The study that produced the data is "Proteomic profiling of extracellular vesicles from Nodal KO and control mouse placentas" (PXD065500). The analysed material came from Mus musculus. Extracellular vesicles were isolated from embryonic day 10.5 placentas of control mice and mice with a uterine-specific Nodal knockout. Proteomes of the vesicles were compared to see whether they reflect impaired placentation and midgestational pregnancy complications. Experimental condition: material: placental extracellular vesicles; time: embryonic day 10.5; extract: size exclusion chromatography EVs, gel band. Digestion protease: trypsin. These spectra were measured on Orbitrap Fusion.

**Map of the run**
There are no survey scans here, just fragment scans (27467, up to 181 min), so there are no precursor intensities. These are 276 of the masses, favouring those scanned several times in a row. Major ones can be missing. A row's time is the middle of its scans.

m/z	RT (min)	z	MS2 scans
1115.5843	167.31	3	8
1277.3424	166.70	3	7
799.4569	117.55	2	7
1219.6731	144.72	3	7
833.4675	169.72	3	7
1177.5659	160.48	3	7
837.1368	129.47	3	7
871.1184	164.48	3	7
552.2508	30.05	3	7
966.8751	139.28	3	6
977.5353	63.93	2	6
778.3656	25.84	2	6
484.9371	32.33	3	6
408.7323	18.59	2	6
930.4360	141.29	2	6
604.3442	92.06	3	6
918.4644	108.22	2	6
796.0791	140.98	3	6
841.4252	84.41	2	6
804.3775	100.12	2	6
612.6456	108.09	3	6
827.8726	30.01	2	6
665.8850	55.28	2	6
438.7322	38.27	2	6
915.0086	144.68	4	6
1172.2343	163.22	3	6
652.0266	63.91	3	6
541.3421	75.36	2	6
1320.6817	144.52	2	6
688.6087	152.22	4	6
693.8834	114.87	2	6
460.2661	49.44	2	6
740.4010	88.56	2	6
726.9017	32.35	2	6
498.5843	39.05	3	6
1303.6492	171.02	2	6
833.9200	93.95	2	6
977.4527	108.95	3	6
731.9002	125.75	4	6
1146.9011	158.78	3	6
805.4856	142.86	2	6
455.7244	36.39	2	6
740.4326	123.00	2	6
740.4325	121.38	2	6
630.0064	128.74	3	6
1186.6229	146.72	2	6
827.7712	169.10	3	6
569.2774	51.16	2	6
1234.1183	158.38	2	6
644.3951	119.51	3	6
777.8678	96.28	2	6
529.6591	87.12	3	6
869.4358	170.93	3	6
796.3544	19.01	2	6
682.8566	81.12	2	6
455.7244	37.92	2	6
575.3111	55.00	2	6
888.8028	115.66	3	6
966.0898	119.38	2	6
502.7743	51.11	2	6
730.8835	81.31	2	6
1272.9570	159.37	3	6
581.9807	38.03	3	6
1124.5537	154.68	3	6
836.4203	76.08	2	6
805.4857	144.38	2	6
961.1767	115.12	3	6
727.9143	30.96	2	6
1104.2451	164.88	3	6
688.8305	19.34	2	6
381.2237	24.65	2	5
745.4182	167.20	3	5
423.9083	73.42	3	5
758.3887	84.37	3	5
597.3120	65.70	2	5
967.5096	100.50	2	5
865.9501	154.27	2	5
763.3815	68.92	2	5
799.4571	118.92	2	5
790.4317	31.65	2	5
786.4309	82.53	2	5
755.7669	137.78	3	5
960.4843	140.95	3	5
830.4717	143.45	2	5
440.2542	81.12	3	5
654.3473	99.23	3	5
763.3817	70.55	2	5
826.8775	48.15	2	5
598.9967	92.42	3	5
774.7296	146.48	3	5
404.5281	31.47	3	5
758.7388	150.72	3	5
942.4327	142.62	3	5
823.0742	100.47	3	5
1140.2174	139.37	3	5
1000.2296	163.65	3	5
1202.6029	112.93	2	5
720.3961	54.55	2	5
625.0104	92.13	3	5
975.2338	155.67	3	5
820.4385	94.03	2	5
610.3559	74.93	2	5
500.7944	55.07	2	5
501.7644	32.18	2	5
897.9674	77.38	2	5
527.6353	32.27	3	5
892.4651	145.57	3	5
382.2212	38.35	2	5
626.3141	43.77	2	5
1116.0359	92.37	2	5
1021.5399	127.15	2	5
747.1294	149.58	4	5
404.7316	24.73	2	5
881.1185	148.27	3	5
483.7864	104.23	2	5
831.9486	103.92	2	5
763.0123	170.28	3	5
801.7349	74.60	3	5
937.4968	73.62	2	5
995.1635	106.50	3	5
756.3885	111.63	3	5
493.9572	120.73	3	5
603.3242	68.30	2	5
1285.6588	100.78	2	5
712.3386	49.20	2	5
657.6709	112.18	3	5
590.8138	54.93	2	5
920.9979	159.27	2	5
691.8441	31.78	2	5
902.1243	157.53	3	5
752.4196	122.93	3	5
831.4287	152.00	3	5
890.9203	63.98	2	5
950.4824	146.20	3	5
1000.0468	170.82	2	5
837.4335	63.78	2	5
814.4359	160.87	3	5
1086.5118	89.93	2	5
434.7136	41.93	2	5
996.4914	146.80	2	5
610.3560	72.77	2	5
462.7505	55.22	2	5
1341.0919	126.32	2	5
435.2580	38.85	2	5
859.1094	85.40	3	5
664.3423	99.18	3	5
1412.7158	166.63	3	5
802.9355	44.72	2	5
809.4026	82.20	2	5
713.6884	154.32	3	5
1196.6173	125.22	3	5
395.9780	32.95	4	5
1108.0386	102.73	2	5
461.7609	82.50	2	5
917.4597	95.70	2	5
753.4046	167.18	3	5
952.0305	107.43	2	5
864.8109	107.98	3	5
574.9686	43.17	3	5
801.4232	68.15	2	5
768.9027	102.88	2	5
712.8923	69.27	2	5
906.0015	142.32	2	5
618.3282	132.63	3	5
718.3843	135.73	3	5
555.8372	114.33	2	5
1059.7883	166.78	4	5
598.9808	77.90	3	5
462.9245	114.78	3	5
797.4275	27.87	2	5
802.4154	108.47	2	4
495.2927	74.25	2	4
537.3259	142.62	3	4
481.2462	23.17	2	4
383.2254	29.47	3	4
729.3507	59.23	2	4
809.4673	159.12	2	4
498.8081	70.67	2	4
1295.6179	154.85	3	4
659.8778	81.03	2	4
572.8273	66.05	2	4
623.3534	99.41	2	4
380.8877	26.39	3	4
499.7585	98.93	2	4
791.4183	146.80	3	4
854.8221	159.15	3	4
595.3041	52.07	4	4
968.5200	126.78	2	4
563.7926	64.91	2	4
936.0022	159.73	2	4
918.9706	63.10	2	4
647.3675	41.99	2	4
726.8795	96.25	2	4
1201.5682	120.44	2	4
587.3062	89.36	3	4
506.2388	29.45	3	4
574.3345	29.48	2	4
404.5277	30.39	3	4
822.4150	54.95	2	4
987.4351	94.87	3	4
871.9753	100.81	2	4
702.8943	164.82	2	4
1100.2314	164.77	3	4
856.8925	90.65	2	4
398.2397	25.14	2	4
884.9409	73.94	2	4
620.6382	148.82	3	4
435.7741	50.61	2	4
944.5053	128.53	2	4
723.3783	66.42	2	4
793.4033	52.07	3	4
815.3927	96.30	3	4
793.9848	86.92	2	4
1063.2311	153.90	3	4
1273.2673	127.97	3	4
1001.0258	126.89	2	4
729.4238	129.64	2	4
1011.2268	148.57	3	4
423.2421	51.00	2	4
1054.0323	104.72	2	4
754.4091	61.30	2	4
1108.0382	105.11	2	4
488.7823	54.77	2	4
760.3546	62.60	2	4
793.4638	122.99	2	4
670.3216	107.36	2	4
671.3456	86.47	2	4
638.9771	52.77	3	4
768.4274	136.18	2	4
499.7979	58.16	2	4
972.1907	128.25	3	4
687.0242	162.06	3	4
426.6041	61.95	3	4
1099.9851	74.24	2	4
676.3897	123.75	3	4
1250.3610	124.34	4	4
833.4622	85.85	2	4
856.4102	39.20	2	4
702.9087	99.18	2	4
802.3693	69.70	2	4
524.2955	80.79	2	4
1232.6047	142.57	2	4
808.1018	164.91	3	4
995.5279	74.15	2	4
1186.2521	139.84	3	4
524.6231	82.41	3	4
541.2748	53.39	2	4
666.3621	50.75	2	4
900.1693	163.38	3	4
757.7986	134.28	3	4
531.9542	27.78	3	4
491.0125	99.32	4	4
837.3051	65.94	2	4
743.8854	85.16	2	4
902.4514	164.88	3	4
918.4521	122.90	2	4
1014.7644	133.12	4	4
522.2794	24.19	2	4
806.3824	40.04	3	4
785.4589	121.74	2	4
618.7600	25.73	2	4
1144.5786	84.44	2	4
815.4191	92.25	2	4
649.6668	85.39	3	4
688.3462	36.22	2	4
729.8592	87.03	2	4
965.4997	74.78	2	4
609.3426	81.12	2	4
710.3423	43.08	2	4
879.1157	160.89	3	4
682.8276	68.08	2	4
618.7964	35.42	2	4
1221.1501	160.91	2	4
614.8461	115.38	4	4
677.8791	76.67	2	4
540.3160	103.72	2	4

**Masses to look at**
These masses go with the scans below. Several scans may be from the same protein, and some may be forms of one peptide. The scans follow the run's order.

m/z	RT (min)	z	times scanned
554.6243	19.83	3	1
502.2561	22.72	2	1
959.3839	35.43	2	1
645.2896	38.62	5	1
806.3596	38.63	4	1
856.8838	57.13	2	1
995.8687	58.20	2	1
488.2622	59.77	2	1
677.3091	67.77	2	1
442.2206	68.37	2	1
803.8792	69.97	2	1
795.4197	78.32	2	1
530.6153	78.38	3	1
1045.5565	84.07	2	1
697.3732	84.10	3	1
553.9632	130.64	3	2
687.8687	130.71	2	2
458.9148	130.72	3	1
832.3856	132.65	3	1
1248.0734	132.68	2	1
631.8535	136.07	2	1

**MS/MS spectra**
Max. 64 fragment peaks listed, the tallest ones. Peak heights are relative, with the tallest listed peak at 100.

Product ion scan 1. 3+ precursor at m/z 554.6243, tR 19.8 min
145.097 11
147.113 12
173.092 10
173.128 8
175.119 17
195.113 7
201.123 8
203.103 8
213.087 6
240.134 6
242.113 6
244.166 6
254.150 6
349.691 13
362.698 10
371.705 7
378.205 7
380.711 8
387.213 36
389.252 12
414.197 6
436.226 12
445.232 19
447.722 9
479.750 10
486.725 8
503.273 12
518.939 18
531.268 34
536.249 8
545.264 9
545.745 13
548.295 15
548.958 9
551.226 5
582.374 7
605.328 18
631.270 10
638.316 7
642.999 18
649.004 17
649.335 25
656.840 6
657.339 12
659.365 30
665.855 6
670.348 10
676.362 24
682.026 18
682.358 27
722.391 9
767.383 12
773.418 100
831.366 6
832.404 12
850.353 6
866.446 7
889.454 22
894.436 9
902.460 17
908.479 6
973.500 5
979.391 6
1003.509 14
Suggested sequence: RGGPYKTEPATDLTR
Reliability: 99%
Other candidates: none in contention
From: Lanosterol synthase (Lss, Q8BLN5)
Peaks accounted for: {"145.097": "internal AT-CO", "173.092": "internal AT", "175.119": "y(1)", "371.705": "b(7)-H2O^2", "378.205": "y(7)-H2O^2", "380.711": "b(7)^2", "387.213": "y(7)^2", "389.252": "y(3)", "436.226": "b(8)-H2O^2", "445.232": "b(8)^2", "503.273": "a(5)", "531.268": "b(5)", "605.328": "y(5)", "659.365": "b(6)", "676.362": "y(6)", "773.418": "y(7)", "889.454": "b(8)", "902.460": "y(8)", "1003.509": "y(9)"}

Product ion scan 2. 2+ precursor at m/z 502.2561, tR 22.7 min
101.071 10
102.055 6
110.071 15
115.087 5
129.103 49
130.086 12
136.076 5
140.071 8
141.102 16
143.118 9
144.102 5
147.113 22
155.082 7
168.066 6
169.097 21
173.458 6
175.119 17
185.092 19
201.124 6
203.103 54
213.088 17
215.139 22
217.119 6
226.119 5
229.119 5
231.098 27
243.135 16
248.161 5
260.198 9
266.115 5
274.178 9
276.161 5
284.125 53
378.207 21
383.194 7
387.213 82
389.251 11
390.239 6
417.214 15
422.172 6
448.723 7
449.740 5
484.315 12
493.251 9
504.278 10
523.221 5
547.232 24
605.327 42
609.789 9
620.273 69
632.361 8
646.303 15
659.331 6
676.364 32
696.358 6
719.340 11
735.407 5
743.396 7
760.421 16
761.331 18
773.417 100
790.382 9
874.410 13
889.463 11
Compared with scan 1, the neutral mass is about 658.35 Da lighter. Recurring here: scan 1's y(1), y(3), y(5), y(6), y(7) and y(7)^2. Shifted by that mass: scan 1's b(8) to 231.098 (b(2) here).
Suggested sequence: TEPATDLTR
Reliability: 99%
Other candidates: none in contention
From: Lanosterol synthase (Lss, Q8BLN5)
Peaks accounted for: {"102.055": "immonium E", "141.102": "internal PA-CO", "169.097": "internal PA", "175.119": "y(1)", "201.124": "internal DL-CO", "203.103": "a(2)", "213.088": "b(2)-H2O", "215.139": "internal LT", "229.119": "internal DL", "231.098": "b(2)", "378.207": "y(7)-H2O^2", "387.213": "y(7)^2", "389.251": "y(3)", "493.251": "parent-H2O^2", "504.278": "y(4)", "605.327": "y(5)", "659.331": "y(6)-NH3", "676.364": "y(6)", "773.417": "y(7)"}

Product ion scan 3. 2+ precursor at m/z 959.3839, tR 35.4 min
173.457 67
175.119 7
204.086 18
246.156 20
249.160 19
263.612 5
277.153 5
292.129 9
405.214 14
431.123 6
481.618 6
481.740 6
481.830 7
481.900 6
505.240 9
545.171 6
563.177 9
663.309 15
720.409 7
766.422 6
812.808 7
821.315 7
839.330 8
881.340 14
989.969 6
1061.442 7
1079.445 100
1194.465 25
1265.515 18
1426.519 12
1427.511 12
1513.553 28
Suggested sequence: LYQSC[+58.0055]ADPTGC[+58.0055]GTGSDAR
Reliability: 90%
Other candidates: none in contention
From: Dipeptidyl peptidase 2 (Dpp7, Q9ET22)
Peaks accounted for: {"175.119": "y(1)", "246.156": "y(2)", "249.160": "a(2)", "277.153": "b(2)", "292.129": "internal YQ", "405.214": "b(3)", "505.240": "y(5)", "663.309": "y(7)", "812.808": "y(16)-NH3^2", "821.315": "y(16)^2", "839.330": "b(7)", "881.340": "y(9)", "1061.442": "y(11)-H2O", "1079.445": "y(11)", "1194.465": "y(12)", "1265.515": "y(13)", "1426.519": "y(14)", "1427.511": "y(14) M+1", "1513.553": "y(15)"}

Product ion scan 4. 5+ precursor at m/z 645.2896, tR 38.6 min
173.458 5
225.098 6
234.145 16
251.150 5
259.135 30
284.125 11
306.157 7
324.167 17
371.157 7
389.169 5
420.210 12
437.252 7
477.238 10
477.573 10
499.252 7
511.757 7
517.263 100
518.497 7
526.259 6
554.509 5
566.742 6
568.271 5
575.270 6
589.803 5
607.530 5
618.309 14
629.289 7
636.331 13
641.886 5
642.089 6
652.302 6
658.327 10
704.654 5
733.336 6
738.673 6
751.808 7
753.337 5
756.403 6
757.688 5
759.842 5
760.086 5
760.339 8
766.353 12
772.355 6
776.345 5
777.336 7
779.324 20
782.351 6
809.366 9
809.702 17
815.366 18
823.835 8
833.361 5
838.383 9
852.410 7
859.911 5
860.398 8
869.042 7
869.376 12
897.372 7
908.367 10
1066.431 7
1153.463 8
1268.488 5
Suggested sequence: VSHITFAHEVGHNFGSPHDSGTEC[+58.0055]TPGESK
Reliability: 90%
Other candidates: none in contention
From: Disintegrin and metalloproteinase domain-containing protein 10 (Adam10, O35598)
Peaks accounted for: {"225.098": "internal SH", "234.145": "y(2)", "251.150": "internal HI", "259.135": "y(5)^2", "284.125": "internal PGE", "306.157": "b(3)-H2O", "324.167": "b(3)", "371.157": "internal PGES", "420.210": "y(4)", "437.252": "b(4)", "477.238": "b(13)^3", "477.573": "b(13)^3 M+1", "499.252": "y(5)-H2O", "511.757": "b(9)^2", "517.263": "y(5)", "526.259": "b(14)^3", "589.803": "b(11)^2", "618.309": "y(6)", "641.886": "parent-NH3^5", "642.089": "parent-NH3^5 M+1", "658.327": "b(12)^2", "738.673": "b(21)^3", "751.808": "y(14)^2", "756.403": "b(7)", "772.355": "b(22)^3", "777.336": "y(22)^3", "779.324": "y(7)", "815.366": "b(23)^3", "823.835": "y(16)^2", "852.410": "b(16)-NH3^2", "869.042": "b(24)^3", "869.376": "b(24)^3 M+1", "897.372": "y(17)^2", "908.367": "y(8)", "1066.431": "y(10)", "1153.463": "y(11)", "1268.488": "y(12)"}

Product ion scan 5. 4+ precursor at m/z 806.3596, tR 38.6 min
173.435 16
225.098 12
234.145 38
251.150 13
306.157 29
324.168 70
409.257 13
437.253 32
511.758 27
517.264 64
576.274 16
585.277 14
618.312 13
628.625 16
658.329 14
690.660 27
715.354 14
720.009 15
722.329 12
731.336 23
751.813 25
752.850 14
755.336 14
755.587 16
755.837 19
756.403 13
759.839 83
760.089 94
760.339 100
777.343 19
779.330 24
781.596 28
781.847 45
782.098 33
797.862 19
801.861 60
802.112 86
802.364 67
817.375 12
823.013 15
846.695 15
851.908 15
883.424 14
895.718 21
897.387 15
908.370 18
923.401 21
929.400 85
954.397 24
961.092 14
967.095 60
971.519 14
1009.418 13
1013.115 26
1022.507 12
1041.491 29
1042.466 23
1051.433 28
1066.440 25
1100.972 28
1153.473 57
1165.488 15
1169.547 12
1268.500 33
Same neutral mass as scan 4, in a different charge state and at about the same time. Recurring here: that scan's y(5), y(6), y(7), y(8), y(10), y(11), y(12) and y(14)^2.
Suggested sequence: VSHITFAHEVGHNFGSPHDSGTEC[+58.0055]TPGESK
Reliability: 90%
Other candidates: none in contention
From: Disintegrin and metalloproteinase domain-containing protein 10 (Adam10, O35598)
Peaks accounted for: {"225.098": "internal SH", "234.145": "y(2)", "251.150": "internal HI", "306.157": "b(3)-H2O", "324.168": "b(3)", "409.257": "a(4)", "437.253": "b(4)", "511.758": "b(9)^2", "517.264": "y(5)", "618.312": "y(6)", "658.329": "b(12)^2", "690.660": "b(19)^3", "715.354": "b(13)^2", "751.813": "y(14)^2", "756.403": "b(7)", "759.839": "y(28)^4", "760.089": "y(28)^4 M+1", "760.339": "y(28)^4 M+2", "779.330": "y(7)", "781.596": "y(29)^4", "781.847": "y(29)^4 M+1", "782.098": "y(29)^4 M+2", "801.861": "parent-H2O^4", "802.112": "parent-NH3^4", "802.364": "parent-NH3^4 M+1", "823.013": "y(23)^3", "846.695": "y(24)^3", "851.908": "b(16)-H2O^2", "895.718": "y(25)^3", "908.370": "y(8)", "929.400": "y(26)^3", "954.397": "y(18)^2", "967.095": "y(27)^3", "1009.418": "y(9)", "1022.507": "b(9)", "1051.433": "y(20)^2", "1066.440": "y(10)", "1100.972": "y(21)^2", "1153.473": "y(11)", "1165.488": "y(22)^2", "1268.500": "y(12)"}

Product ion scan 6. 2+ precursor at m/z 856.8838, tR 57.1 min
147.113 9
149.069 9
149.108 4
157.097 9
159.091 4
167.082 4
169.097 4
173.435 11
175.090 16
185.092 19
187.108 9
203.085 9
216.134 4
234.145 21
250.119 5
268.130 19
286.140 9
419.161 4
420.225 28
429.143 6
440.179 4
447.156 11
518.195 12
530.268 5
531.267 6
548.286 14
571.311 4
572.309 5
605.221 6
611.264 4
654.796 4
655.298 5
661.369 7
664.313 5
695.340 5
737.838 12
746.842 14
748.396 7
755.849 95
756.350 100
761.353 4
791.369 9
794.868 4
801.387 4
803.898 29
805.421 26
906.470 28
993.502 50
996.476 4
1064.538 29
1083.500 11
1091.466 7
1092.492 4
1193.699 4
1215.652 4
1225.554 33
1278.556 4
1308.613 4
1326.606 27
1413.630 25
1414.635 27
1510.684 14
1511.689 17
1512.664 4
Suggested sequence: MAPSTC[+58.0055]ASTGSLQWSK
Reliability: 90%
Other candidates: none in contention
From: Disintegrin and metalloproteinase domain-containing protein 10 (Adam10, O35598)
Peaks accounted for: {"147.113": "y(1)", "157.097": "internal PS-CO", "159.091": "immonium W", "167.082": "internal PS-H2O", "169.097": "internal AP", "175.090": "a(2)", "185.092": "internal PS", "203.085": "b(2)", "216.134": "y(2)-H2O", "234.145": "y(2)", "268.130": "internal PST-H2O", "286.140": "internal PST", "420.225": "y(3)", "447.156": "internal PSTC[+58.0055]", "518.195": "internal PSTC[+58.0055]A", "530.268": "y(4)-H2O", "548.286": "y(4)", "605.221": "internal PSTC[+58.0055]AS", "654.796": "y(12)-H2O^2", "655.298": "y(12)-NH3^2", "661.369": "y(5)", "746.842": "y(14)-H2O^2", "748.396": "y(6)", "755.849": "y(14)^2", "756.350": "y(14)^2 M+1", "791.369": "y(15)^2", "805.421": "y(7)", "906.470": "y(8)", "993.502": "y(9)", "1064.538": "y(10)", "1225.554": "y(11)", "1326.606": "y(12)", "1413.630": "y(13)", "1414.635": "y(13) M+1", "1510.684": "y(14)", "1511.689": "y(14) M+1"}

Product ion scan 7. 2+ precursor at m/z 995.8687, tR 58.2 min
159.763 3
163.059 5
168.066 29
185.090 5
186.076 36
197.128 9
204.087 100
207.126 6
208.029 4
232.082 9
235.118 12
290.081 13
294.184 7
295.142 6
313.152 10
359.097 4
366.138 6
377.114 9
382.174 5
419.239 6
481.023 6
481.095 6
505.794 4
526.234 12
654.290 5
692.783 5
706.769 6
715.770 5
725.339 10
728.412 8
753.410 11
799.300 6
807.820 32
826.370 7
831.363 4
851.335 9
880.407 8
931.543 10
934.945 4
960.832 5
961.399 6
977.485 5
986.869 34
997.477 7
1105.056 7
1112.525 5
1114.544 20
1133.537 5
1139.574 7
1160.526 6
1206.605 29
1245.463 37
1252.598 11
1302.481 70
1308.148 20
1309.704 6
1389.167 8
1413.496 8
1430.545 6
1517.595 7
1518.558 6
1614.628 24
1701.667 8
Suggested sequence: QC[+58.0055]SPSQGPC[+58.0055]C[+58.0055]TAQC[+58.0055]AFK
Reliability: 90%
Other candidates: none in contention
From: Disintegrin and metalloproteinase domain-containing protein 10 (Adam10, O35598)
Peaks accounted for: {"185.090": "internal SP", "290.081": "b(2)", "294.184": "y(2)", "295.142": "internal PSQ-H2O", "313.152": "internal PSQ", "359.097": "b(3)-H2O", "377.114": "b(3)", "526.234": "y(4)", "654.290": "y(5)", "706.769": "y(12)-H2O^2", "715.770": "y(12)^2", "725.339": "y(6)", "799.300": "y(14)-NH3^2", "807.820": "y(14)^2", "826.370": "y(7)", "851.335": "y(15)^2", "986.869": "parent-H2O^2", "1245.463": "y(10)", "1302.481": "y(11)", "1413.496": "y(12)-NH3", "1430.545": "y(12)", "1517.595": "y(13)", "1614.628": "y(14)", "1701.667": "y(15)"}

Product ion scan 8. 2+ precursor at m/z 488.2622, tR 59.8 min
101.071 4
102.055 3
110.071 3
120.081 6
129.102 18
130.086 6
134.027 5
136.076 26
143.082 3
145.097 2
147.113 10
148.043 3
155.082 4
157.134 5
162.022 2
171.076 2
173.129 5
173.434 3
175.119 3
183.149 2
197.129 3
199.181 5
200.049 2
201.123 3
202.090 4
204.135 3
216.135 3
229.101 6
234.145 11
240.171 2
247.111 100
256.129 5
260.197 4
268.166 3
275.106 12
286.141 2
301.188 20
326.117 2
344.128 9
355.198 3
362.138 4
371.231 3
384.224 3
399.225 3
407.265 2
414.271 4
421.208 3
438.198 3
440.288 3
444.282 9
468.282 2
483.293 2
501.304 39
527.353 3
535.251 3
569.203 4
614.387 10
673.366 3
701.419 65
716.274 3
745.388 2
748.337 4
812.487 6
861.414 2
Suggested sequence: C[+58.0055]ISIGPISK
Reliability: 90%
Other candidates: none in contention
From: Lanosterol synthase (Lss, Q8BLN5)
Peaks accounted for: {"129.102": "y(1)-H2O", "130.086": "y(1)-NH3", "134.027": "a(1)", "147.113": "y(1)", "155.082": "internal GP", "173.129": "internal IS-CO", "201.123": "internal IS", "216.135": "y(2)-H2O", "234.145": "y(2)", "247.111": "a(2)", "268.166": "internal IGP", "275.106": "b(2)", "344.128": "b(3)-H2O", "355.198": "internal SIGP", "362.138": "b(3)", "371.231": "internal ISIG", "444.282": "y(4)", "483.293": "y(5)-H2O", "501.304": "y(5)", "614.387": "y(6)", "701.419": "y(7)"}

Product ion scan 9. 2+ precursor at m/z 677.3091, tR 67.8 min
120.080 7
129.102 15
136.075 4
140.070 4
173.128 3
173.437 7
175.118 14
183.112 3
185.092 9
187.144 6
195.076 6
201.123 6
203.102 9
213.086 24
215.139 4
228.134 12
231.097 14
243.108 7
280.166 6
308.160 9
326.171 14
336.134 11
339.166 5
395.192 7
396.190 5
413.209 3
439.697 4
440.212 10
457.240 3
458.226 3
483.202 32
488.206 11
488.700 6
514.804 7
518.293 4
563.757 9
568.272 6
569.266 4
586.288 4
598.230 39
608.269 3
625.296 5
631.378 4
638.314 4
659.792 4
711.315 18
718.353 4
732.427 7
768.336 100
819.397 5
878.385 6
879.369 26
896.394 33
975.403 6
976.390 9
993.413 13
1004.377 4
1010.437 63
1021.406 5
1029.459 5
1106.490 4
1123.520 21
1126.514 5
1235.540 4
Suggested sequence: ETLNQGLDFC[+58.0055]R
Reliability: 90%
Other candidates: none in contention
From: Lanosterol synthase (Lss, Q8BLN5)
Peaks accounted for: {"120.080": "immonium F", "175.118": "y(1)", "187.144": "internal TL-CO", "203.102": "a(2)", "213.086": "b(2)-H2O", "215.139": "internal TL", "228.134": "internal LN", "231.097": "b(2)", "243.108": "internal NQ", "326.171": "b(3)-H2O", "336.134": "y(2)", "413.209": "internal LNQG", "439.697": "y(7)-H2O^2", "440.212": "b(4)-H2O", "457.240": "internal TLNQ", "458.226": "b(4)", "483.202": "y(3)", "568.272": "b(5)-H2O", "569.266": "b(5)-H2O M+1", "586.288": "b(5)", "598.230": "y(4)", "625.296": "b(6)-H2O", "711.315": "y(5)", "768.336": "y(6)", "878.385": "y(7)-H2O", "879.369": "y(7)-NH3", "896.394": "y(7)", "993.413": "y(8)-NH3", "1010.437": "y(8)", "1106.490": "y(9)-NH3", "1123.520": "y(9)"}

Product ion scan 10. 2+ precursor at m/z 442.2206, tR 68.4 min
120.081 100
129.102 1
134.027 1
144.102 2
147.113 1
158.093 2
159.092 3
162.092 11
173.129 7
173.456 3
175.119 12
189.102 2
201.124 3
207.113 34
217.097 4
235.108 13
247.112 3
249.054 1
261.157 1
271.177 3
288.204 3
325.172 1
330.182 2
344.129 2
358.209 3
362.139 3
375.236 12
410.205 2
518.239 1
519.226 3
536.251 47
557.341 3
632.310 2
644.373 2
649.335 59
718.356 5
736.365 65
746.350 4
Suggested sequence: FSLC[+58.0055]SIR
Reliability: 90%
Other candidates: none in contention
From: Disintegrin and metalloproteinase domain-containing protein 10 (Adam10, O35598)
Peaks accounted for: {"120.081": "immonium F", "158.093": "y(1)-NH3", "173.129": "internal SL-CO", "175.119": "y(1)", "201.124": "internal SL", "207.113": "a(2)", "217.097": "b(2)-H2O", "235.108": "b(2)", "249.054": "internal C[+58.0055]S", "271.177": "y(2)-NH3", "288.204": "y(2)", "325.172": "y(5)^2", "330.182": "b(3)-H2O", "344.129": "internal SLC[+58.0055]-H2O", "358.209": "y(3)-NH3", "362.139": "internal SLC[+58.0055]", "375.236": "y(3)", "518.239": "y(4)-H2O", "519.226": "y(4)-NH3", "536.251": "y(4)", "632.310": "y(5)-NH3", "649.335": "y(5)", "718.356": "y(6)-H2O", "736.365": "y(6)"}

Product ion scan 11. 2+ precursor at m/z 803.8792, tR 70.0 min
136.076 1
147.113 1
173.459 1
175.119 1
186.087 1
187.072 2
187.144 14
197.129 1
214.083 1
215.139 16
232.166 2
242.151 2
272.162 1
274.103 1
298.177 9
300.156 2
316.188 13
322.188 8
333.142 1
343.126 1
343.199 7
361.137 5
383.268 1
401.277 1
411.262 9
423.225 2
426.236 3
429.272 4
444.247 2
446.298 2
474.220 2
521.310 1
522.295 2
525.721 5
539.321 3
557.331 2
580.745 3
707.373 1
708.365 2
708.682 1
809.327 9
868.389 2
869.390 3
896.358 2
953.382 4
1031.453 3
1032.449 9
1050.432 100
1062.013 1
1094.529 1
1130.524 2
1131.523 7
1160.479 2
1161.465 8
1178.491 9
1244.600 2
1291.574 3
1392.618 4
Suggested sequence: TITLQPGSPC[+58.0055]NDFR
Reliability: 90%
Other candidates: none in contention
From: Disintegrin and metalloproteinase domain-containing protein 10 (Adam10, O35598)
Peaks accounted for: {"175.119": "y(1)", "187.144": "a(2)", "197.129": "b(2)-H2O", "215.139": "b(2)", "242.151": "internal LQ", "298.177": "b(3)-H2O", "316.188": "b(3)", "322.188": "y(2)", "343.199": "internal TLQ", "401.277": "a(4)", "411.262": "b(4)-H2O", "429.272": "b(4)", "525.721": "y(9)^2", "539.321": "b(5)-H2O", "557.331": "b(5)", "580.745": "y(10)-H2O^2", "809.327": "y(6)", "896.358": "y(7)", "953.382": "y(8)", "1050.432": "y(9)", "1160.479": "y(10)-H2O", "1161.465": "y(10)-NH3", "1178.491": "y(10)", "1291.574": "y(11)", "1392.618": "y(12)"}

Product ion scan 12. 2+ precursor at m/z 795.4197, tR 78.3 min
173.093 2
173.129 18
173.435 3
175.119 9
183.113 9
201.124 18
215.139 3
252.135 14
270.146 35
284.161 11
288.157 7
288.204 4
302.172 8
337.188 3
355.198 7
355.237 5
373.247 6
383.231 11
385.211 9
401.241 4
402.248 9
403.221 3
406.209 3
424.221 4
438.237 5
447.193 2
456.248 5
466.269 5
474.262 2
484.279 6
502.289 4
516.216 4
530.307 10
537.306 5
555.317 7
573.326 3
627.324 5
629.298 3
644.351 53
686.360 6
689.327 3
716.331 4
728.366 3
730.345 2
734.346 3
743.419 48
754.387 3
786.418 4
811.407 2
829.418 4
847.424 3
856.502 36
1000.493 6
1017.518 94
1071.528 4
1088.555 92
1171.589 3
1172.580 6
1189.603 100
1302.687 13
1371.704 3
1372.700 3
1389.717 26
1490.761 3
Suggested sequence: VTSLTAC[+58.0055]LVNQNLR
Reliability: 90%
Other candidates: none in contention
From: Thy-1 membrane glycoprotein (Thy1, P01831)
Peaks accounted for: {"173.093": "internal TA", "173.129": "a(2)", "175.119": "y(1)", "183.113": "b(2)-H2O", "201.124": "b(2)", "215.139": "internal LT", "270.146": "b(3)-H2O", "284.161": "internal TSL-H2O", "288.157": "b(3)", "288.204": "y(2)", "302.172": "internal TSL", "373.247": "a(4)", "383.231": "b(4)-H2O", "401.241": "b(4)", "402.248": "y(3)", "403.221": "internal TSLT", "447.193": "internal LTAC[+58.0055]", "484.279": "b(5)-H2O", "502.289": "b(5)", "530.307": "y(4)", "555.317": "b(6)-H2O", "573.326": "b(6)", "627.324": "y(5)-NH3", "644.351": "y(5)", "686.360": "y(12)-H2O^2", "716.331": "b(7)-H2O", "734.346": "b(7)", "743.419": "y(6)", "786.418": "parent-H2O^2", "829.418": "b(8)-H2O", "847.424": "b(8)", "856.502": "y(7)", "1000.493": "y(8)-NH3", "1017.518": "y(8)", "1071.528": "y(9)-NH3", "1088.555": "y(9)", "1172.580": "y(10)-NH3", "1189.603": "y(10)", "1371.704": "y(12)-H2O", "1372.700": "y(12)-NH3", "1389.717": "y(12)", "1490.761": "y(13)"}

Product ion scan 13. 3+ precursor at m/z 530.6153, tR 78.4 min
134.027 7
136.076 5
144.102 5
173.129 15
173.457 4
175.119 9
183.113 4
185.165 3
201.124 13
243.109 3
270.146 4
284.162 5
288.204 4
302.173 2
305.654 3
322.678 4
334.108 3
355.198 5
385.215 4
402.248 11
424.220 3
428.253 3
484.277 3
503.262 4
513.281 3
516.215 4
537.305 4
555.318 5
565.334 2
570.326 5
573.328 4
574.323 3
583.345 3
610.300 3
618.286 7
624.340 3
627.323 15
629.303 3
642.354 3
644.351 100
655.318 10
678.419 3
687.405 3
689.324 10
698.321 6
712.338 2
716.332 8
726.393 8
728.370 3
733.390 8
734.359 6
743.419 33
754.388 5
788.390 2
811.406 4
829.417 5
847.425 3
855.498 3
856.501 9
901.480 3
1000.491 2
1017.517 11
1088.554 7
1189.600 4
Same neutral mass as scan 12, at another charge and at about the same time. Recurring here: that scan's y(2), y(3), y(5), y(6), y(7), y(8), y(9) and y(10).
Suggested sequence: VTSLTAC[+58.0055]LVNQNLR
Reliability: 90%
Other candidates: none in contention
From: Thy-1 membrane glycoprotein (Thy1, P01831)
Peaks accounted for: {"173.129": "a(2)", "175.119": "y(1)", "183.113": "b(2)-H2O", "201.124": "b(2)", "243.109": "internal NQ", "270.146": "b(3)-H2O", "284.162": "internal TSL-H2O", "288.204": "y(2)", "302.173": "internal TSL", "322.678": "y(5)^2", "334.108": "internal TAC[+58.0055]", "402.248": "y(3)", "484.277": "b(5)-H2O", "513.281": "y(4)-NH3", "555.318": "b(6)-H2O", "573.328": "b(6)", "627.323": "y(5)-NH3", "644.351": "y(5)", "716.332": "b(7)-H2O", "726.393": "y(6)-NH3", "743.419": "y(6)", "829.417": "b(8)-H2O", "847.425": "b(8)", "856.501": "y(7)", "1000.491": "y(8)-NH3", "1017.517": "y(8)", "1088.554": "y(9)", "1189.600": "y(10)"}

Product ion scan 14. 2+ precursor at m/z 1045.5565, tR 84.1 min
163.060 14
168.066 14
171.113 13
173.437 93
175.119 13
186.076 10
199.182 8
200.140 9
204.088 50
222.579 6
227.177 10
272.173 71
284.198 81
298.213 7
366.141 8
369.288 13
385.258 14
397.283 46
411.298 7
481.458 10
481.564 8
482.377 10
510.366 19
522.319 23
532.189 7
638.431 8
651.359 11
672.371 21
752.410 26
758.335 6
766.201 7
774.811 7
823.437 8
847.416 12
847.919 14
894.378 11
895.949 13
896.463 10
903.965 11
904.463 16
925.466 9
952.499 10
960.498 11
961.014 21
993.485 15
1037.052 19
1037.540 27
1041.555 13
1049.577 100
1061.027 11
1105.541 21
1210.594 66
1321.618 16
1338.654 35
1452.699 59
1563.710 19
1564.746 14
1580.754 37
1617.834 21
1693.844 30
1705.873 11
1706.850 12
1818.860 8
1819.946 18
Suggested sequence: AVLLLQNQC[+58.0055]PSITEHIPR
Reliability: 90%
Other candidates: none in contention
From: Lanosterol synthase (Lss, Q8BLN5)
Peaks accounted for: {"171.113": "b(2)", "175.119": "y(1)", "199.182": "internal LL-CO", "227.177": "internal LL", "272.173": "y(2)", "284.198": "b(3)", "369.288": "a(4)", "385.258": "y(3)", "397.283": "b(4)", "482.377": "a(5)", "510.366": "b(5)", "522.319": "y(4)", "532.189": "internal QNQC[+58.0055]", "638.431": "b(6)", "651.359": "y(5)", "752.410": "y(6)", "847.416": "y(14)^2", "847.919": "y(14)^2 M+1", "903.965": "y(15)^2", "904.463": "y(15)^2 M+1", "960.498": "y(16)^2", "961.014": "y(16)^2 M+1", "1037.052": "parent-NH3^2", "1037.540": "parent-NH3^2 M+1", "1041.555": "b(9)", "1049.577": "y(9)", "1210.594": "y(10)", "1321.618": "y(11)-NH3", "1338.654": "y(11)", "1452.699": "y(12)", "1563.710": "y(13)-NH3", "1580.754": "y(13)", "1693.844": "y(14)", "1705.873": "b(15)", "1706.850": "b(15) M+1"}

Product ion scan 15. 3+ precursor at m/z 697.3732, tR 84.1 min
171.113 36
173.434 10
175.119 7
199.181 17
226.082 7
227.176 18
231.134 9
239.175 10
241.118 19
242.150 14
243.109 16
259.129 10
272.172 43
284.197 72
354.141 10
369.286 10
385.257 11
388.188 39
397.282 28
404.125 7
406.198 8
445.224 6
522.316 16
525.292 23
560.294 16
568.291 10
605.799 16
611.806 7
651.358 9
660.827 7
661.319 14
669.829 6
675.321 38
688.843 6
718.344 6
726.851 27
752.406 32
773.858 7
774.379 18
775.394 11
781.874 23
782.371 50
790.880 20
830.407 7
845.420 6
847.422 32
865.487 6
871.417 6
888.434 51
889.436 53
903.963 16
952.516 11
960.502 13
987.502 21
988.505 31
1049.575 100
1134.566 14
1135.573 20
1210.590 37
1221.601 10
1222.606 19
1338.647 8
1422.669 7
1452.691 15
The same neutral mass as scan 14, in a different charge state and at about the same time. The peaks in common include scan 14's y(6), y(9), y(10), y(11), y(12), y(14)^2, y(15)^2 and y(16)^2.
Suggested sequence: AVLLLQNQC[+58.0055]PSITEHIPR
Reliability: 90%
Other candidates: none in contention
From: Lanosterol synthase (Lss, Q8BLN5)
Peaks accounted for: {"171.113": "b(2)", "175.119": "y(1)", "199.181": "internal LL-CO", "227.176": "internal LL", "242.150": "internal LQ", "243.109": "internal QN", "272.172": "y(2)", "284.197": "b(3)", "369.286": "a(4)", "385.257": "y(3)", "397.282": "b(4)", "404.125": "internal NQC[+58.0055]", "522.316": "y(4)", "525.292": "y(9)^2", "605.799": "y(10)^2", "651.358": "y(5)", "660.827": "y(11)-H2O^2", "661.319": "y(11)-NH3^2", "669.829": "y(11)^2", "726.851": "y(12)^2", "752.406": "y(6)", "781.874": "y(13)-H2O^2", "782.371": "y(13)-NH3^2", "790.880": "y(13)^2", "847.422": "y(14)^2", "865.487": "y(7)", "903.963": "y(15)^2", "952.516": "y(8)", "960.502": "y(16)^2", "1049.575": "y(9)", "1210.590": "y(10)", "1338.647": "y(11)", "1452.691": "y(12)"}

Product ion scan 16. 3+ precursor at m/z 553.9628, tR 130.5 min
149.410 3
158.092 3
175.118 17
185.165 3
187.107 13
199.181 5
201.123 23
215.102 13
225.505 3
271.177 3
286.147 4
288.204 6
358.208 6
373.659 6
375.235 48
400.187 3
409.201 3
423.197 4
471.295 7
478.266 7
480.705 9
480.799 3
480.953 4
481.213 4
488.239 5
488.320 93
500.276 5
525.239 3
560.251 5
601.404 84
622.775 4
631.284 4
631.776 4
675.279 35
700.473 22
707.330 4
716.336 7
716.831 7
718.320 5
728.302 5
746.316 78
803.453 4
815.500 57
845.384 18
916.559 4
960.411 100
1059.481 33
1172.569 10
Suggested sequence: ERLC[+58.0055]DAVDVLLSLR
Reliability: 90%
Other candidates: none in contention
From: Lanosterol synthase (Lss, Q8BLN5)
Peaks accounted for: {"158.092": "y(1)-NH3", "175.118": "y(1)", "187.107": "internal VD-CO", "201.123": "internal LS", "215.102": "internal VD", "271.177": "y(2)-NH3", "288.204": "y(2)", "358.208": "y(3)-NH3", "373.659": "b(6)^2", "375.235": "y(3)", "423.197": "b(7)^2", "471.295": "y(4)-NH3", "480.705": "b(8)^2", "481.213": "b(8)^2 M+1", "488.320": "y(4)", "560.251": "b(4)", "601.404": "y(5)", "675.279": "b(5)", "700.473": "y(6)", "718.320": "a(6)", "728.302": "b(6)-H2O", "746.316": "b(6)", "815.500": "y(7)", "845.384": "b(7)", "960.411": "b(8)", "1059.481": "b(9)", "1172.569": "b(10)"}

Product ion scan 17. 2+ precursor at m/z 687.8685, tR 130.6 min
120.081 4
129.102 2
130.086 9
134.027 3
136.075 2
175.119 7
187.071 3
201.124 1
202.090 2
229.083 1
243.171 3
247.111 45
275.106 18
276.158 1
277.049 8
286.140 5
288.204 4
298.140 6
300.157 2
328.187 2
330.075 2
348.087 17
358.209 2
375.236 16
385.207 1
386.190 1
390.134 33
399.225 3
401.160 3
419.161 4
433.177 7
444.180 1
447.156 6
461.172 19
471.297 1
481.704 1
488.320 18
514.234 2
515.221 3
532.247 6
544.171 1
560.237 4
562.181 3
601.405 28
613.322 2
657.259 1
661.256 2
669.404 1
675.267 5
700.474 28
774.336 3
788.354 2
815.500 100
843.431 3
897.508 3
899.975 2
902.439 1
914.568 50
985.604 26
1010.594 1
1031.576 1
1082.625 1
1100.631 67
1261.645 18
Against scan 16, this peptide measures about 285.14 Da lighter. Recurring here: that scan's y(1), y(2), y(3), y(4), y(5), y(6) and y(7). Shifted by that mass: that scan's b(4) to 275.106 (b(2) here), b(5) to 390.134 (b(3) here), b(6) to 461.172 (b(4) here), b(7) to 560.237 (b(5) here), b(8) to 675.267 (b(6) here).
Suggested sequence: LC[+58.0055]DAVDVLLSLR
Reliability: 90%
Other candidates: none in contention
From: Lanosterol synthase (Lss, Q8BLN5)
Peaks accounted for: {"175.119": "y(1)", "187.071": "internal DA", "201.124": "internal LS", "247.111": "a(2)", "275.106": "b(2)", "277.049": "internal C[+58.0055]D", "286.140": "internal DAV", "288.204": "y(2)", "328.187": "internal DVL", "348.087": "internal C[+58.0055]DA", "358.209": "y(3)-NH3", "375.236": "y(3)", "385.207": "internal AVDV", "390.134": "b(3)", "433.177": "a(4)", "447.156": "internal C[+58.0055]DAV", "461.172": "b(4)", "471.297": "y(4)-NH3", "488.320": "y(4)", "532.247": "a(5)", "560.237": "b(5)", "601.405": "y(5)", "657.259": "b(6)-H2O", "675.267": "b(6)", "700.474": "y(6)", "774.336": "b(7)", "815.500": "y(7)", "914.568": "y(8)", "985.604": "y(9)", "1082.625": "y(10)-H2O", "1100.631": "y(10)", "1261.645": "y(11)"}

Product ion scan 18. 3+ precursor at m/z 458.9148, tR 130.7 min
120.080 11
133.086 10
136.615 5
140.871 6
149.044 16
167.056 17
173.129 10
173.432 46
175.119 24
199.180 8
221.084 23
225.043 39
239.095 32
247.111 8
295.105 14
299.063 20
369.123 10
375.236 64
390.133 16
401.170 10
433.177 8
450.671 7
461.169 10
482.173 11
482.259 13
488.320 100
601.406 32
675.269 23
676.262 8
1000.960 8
The same neutral mass as scan 17, in a different charge state and at about the same time. The peaks in common include scan 17's b(3), b(4), b(6), y(1), y(3), y(4) and y(5).
Suggested sequence: LC[+58.0055]DAVDVLLSLR
Reliability: 90%
Other candidates: none in contention
From: Lanosterol synthase (Lss, Q8BLN5)
Peaks accounted for: {"175.119": "y(1)", "247.111": "a(2)", "375.236": "y(3)", "390.133": "b(3)", "401.170": "internal DAVD", "433.177": "a(4)", "461.169": "b(4)", "488.320": "y(4)", "601.406": "y(5)", "675.269": "b(6)", "676.262": "b(6) M+1"}

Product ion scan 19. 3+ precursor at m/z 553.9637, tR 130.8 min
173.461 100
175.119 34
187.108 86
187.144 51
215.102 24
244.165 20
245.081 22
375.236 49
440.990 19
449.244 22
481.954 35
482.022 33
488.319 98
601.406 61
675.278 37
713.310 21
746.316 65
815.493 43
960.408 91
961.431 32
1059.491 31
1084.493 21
The same precursor as scan 16 and at about the same time. Recurring here: scan 16's b(6), b(8), b(9), y(1), y(3), y(4), y(5) and y(7).
Suggested sequence: ERLC[+58.0055]DAVDVLLSLR
Reliability: 90%
Other candidates: none in contention
From: Lanosterol synthase (Lss, Q8BLN5)
Peaks accounted for: {"175.119": "y(1)", "187.108": "internal VD-CO", "215.102": "internal VD", "375.236": "y(3)", "488.319": "y(4)", "601.406": "y(5)", "675.278": "b(5)", "746.316": "b(6)", "815.493": "y(7)", "960.408": "b(8)", "1059.491": "b(9)"}

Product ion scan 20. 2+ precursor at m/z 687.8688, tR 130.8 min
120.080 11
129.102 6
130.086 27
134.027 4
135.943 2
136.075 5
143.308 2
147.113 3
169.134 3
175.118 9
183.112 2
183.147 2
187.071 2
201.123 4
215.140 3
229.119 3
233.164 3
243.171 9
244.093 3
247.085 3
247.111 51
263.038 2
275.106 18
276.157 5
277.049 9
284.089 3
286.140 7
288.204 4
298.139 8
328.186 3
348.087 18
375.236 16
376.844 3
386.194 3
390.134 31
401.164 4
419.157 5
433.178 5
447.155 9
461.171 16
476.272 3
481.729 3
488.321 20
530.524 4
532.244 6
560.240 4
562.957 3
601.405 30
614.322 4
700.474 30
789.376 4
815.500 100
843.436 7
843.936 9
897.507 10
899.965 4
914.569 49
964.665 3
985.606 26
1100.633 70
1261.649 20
The same neutral mass as scan 18, in a different charge state and at about the same time. The peaks in common include that scan's b(3), b(4), y(1), y(3), y(4) and y(5).
Suggested sequence: LC[+58.0055]DAVDVLLSLR
Reliability: 90%
Other candidates: none in contention
From: Lanosterol synthase (Lss, Q8BLN5)
Peaks accounted for: {"175.118": "y(1)", "183.112": "internal LS-H2O", "187.071": "internal DA", "201.123": "internal LS", "247.111": "a(2)", "275.106": "b(2)", "277.049": "internal C[+58.0055]D", "286.140": "internal DAV", "288.204": "y(2)", "328.186": "internal DVL", "348.087": "internal C[+58.0055]DA", "375.236": "y(3)", "390.134": "b(3)", "401.164": "internal DAVD", "433.178": "a(4)", "447.155": "internal C[+58.0055]DAV", "461.171": "b(4)", "488.321": "y(4)", "532.244": "a(5)", "560.240": "b(5)", "601.405": "y(5)", "700.474": "y(6)", "815.500": "y(7)", "914.569": "y(8)", "985.606": "y(9)", "1100.633": "y(10)", "1261.649": "y(11)"}

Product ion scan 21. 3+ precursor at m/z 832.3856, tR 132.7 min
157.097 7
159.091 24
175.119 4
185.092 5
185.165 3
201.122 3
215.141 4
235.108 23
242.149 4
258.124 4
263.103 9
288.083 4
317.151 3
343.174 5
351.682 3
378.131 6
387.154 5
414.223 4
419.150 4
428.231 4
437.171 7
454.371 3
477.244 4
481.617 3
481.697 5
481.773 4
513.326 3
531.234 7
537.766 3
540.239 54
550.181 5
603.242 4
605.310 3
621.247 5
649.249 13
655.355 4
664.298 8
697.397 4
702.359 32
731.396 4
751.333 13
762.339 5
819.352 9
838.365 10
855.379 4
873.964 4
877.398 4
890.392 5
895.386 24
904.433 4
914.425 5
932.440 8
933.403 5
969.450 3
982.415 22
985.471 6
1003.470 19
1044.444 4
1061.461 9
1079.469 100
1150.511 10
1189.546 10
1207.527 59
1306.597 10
Suggested sequence: DFDDGVLGLAWVGAPSGSSGGIC[+58.0055]EK
Reliability: 90%
Other candidates: none in contention
From: Disintegrin and metalloproteinase domain-containing protein 10 (Adam10, O35598)
Peaks accounted for: {"157.097": "internal GV", "159.091": "immonium W", "185.092": "internal PS", "235.108": "a(2)", "242.149": "internal GLA", "258.124": "internal AW", "263.103": "b(2)", "288.083": "internal DDG", "343.174": "internal WVG", "378.131": "b(3)", "387.154": "internal DDGV", "428.231": "internal GLAW", "437.171": "y(3)", "531.234": "y(11)-H2O^2", "540.239": "y(11)^2", "550.181": "b(5)", "621.247": "a(6)", "649.249": "b(6)", "664.298": "y(6)", "751.333": "y(7)", "762.339": "b(7)", "819.352": "b(8)", "838.365": "y(8)", "895.386": "y(9)", "904.433": "a(9)", "914.425": "b(9)-H2O", "932.440": "b(9)", "982.415": "y(10)", "985.471": "b(10)-H2O", "1003.470": "b(10)", "1061.461": "y(11)-H2O", "1079.469": "y(11)", "1150.511": "y(12)", "1189.546": "b(11)", "1207.527": "y(13)", "1306.597": "y(14)"}

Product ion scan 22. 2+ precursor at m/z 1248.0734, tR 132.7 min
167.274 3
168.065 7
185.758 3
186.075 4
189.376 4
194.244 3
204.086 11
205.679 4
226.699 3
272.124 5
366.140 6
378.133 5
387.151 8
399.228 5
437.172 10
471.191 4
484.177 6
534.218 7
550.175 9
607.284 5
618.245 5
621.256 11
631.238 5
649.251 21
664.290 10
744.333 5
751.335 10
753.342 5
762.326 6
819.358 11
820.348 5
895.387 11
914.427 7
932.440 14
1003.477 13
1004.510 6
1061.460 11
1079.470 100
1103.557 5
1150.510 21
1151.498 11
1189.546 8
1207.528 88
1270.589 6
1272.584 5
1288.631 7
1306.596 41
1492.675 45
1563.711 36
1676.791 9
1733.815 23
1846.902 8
The same neutral mass as scan 21, in a different charge state and at about the same time. Recurring here: scan 21's y(3), y(6), y(7), y(9), y(11), y(12), y(13) and y(14).
Suggested sequence: DFDDGVLGLAWVGAPSGSSGGIC[+58.0055]EK
Reliability: 90%
Other candidates: none in contention
From: Disintegrin and metalloproteinase domain-containing protein 10 (Adam10, O35598)
Peaks accounted for: {"272.124": "internal DGV", "378.133": "b(3)", "387.151": "internal DDGV", "437.172": "y(3)", "550.175": "b(5)", "607.284": "y(5)", "621.256": "a(6)", "631.238": "b(6)-H2O", "649.251": "b(6)", "664.290": "y(6)", "744.333": "b(7)-H2O", "751.335": "y(7)", "762.326": "b(7)", "819.358": "b(8)", "820.348": "y(8)-H2O", "895.387": "y(9)", "914.427": "b(9)-H2O", "932.440": "b(9)", "1003.477": "b(10)", "1061.460": "y(11)-H2O", "1079.470": "y(11)", "1150.510": "y(12)", "1151.498": "y(12) M+1", "1189.546": "b(11)", "1207.528": "y(13)", "1270.589": "b(12)-H2O", "1288.631": "b(12)", "1306.596": "y(14)", "1492.675": "y(15)", "1563.711": "y(16)", "1676.791": "y(17)", "1733.815": "y(18)", "1846.902": "y(19)"}

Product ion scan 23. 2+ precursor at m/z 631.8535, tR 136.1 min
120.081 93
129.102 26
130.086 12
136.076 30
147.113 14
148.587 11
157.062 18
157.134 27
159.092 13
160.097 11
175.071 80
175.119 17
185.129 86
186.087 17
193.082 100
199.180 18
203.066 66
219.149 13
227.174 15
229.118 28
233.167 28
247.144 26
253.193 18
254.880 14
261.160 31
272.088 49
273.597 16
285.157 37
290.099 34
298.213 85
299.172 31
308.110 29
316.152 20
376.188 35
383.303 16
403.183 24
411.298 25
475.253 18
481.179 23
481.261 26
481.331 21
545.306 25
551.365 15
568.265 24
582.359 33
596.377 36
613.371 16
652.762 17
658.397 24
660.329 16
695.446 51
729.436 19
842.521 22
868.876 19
Suggested sequence: LALLGQVFLDSS
Reliability: 99%
Other candidates: none in contention
From: ER degradation-enhancing alpha-mannosidase-like protein 2 (Edem2, Q8BJT9)
Peaks accounted for: {"120.081": "immonium F", "157.134": "a(2)", "175.071": "y(2)-H2O", "185.129": "b(2)", "186.087": "internal GQ", "193.082": "y(2)", "199.180": "internal LL-CO", "203.066": "internal DS", "219.149": "internal VF-CO", "227.174": "internal LL", "229.118": "internal LD", "233.167": "internal FL-CO", "247.144": "internal VF", "261.160": "internal FL", "285.157": "internal GQV", "290.099": "y(3)-H2O", "298.213": "b(3)", "299.172": "internal LGQ", "308.110": "y(3)", "316.152": "internal LDS", "376.188": "internal FLD", "383.303": "a(4)", "403.183": "y(4)-H2O", "411.298": "b(4)", "475.253": "internal VFLD", "568.265": "y(5)", "596.377": "b(6)", "695.446": "b(7)", "842.521": "b(8)"}

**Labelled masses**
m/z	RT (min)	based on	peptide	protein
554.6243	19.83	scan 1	RGGPYKTEPATDLTR	Lss
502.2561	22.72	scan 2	TEPATDLTR	Lss
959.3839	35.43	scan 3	LYQSC[+58.0055]ADPTGC[+58.0055]GTGSDAR	Dpp7
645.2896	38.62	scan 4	VSHITFAHEVGHNFGSPHDSGTEC[+58.0055]TPGESK	Adam10
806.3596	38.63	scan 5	VSHITFAHEVGHNFGSPHDSGTEC[+58.0055]TPGESK	Adam10
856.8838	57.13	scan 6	MAPSTC[+58.0055]ASTGSLQWSK	Adam10
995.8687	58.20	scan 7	QC[+58.0055]SPSQGPC[+58.0055]C[+58.0055]TAQC[+58.0055]AFK	Adam10
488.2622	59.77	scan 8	C[+58.0055]ISIGPISK	Lss
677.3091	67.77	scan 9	ETLNQGLDFC[+58.0055]R	Lss
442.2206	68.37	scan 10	FSLC[+58.0055]SIR	Adam10
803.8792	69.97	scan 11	TITLQPGSPC[+58.0055]NDFR	Adam10
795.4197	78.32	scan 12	VTSLTAC[+58.0055]LVNQNLR	Thy1
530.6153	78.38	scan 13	VTSLTAC[+58.0055]LVNQNLR	Thy1
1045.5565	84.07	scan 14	AVLLLQNQC[+58.0055]PSITEHIPR	Lss
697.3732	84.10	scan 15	AVLLLQNQC[+58.0055]PSITEHIPR	Lss
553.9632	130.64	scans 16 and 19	ERLC[+58.0055]DAVDVLLSLR	Lss
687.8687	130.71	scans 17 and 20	LC[+58.0055]DAVDVLLSLR	Lss
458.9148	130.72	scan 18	LC[+58.0055]DAVDVLLSLR	Lss
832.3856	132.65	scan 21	DFDDGVLGLAWVGAPSGSSGGIC[+58.0055]EK	Adam10
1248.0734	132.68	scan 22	DFDDGVLGLAWVGAPSGSSGGIC[+58.0055]EK	Adam10
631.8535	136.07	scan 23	LALLGQVFLDSS	Edem2

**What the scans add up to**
- Scans 1, 2, 8, 9, 14, 15, 16, 17, 18, 19 and 20: 7 peptides of Lanosterol synthase (Lss, Q8BLN5). These scans cover residues 10-24, 333-341, 464-495 and 559-569 of its 733 residues.
- Scans 4, 5, 6, 7, 10, 11, 21 and 22: 6 peptides of Disintegrin and metalloproteinase domain-containing protein 10 (Adam10, O35598). These scans cover residues 323-347, 377-406, 433-439, 503-519, 603-618 and 624-637 of its 749 residues.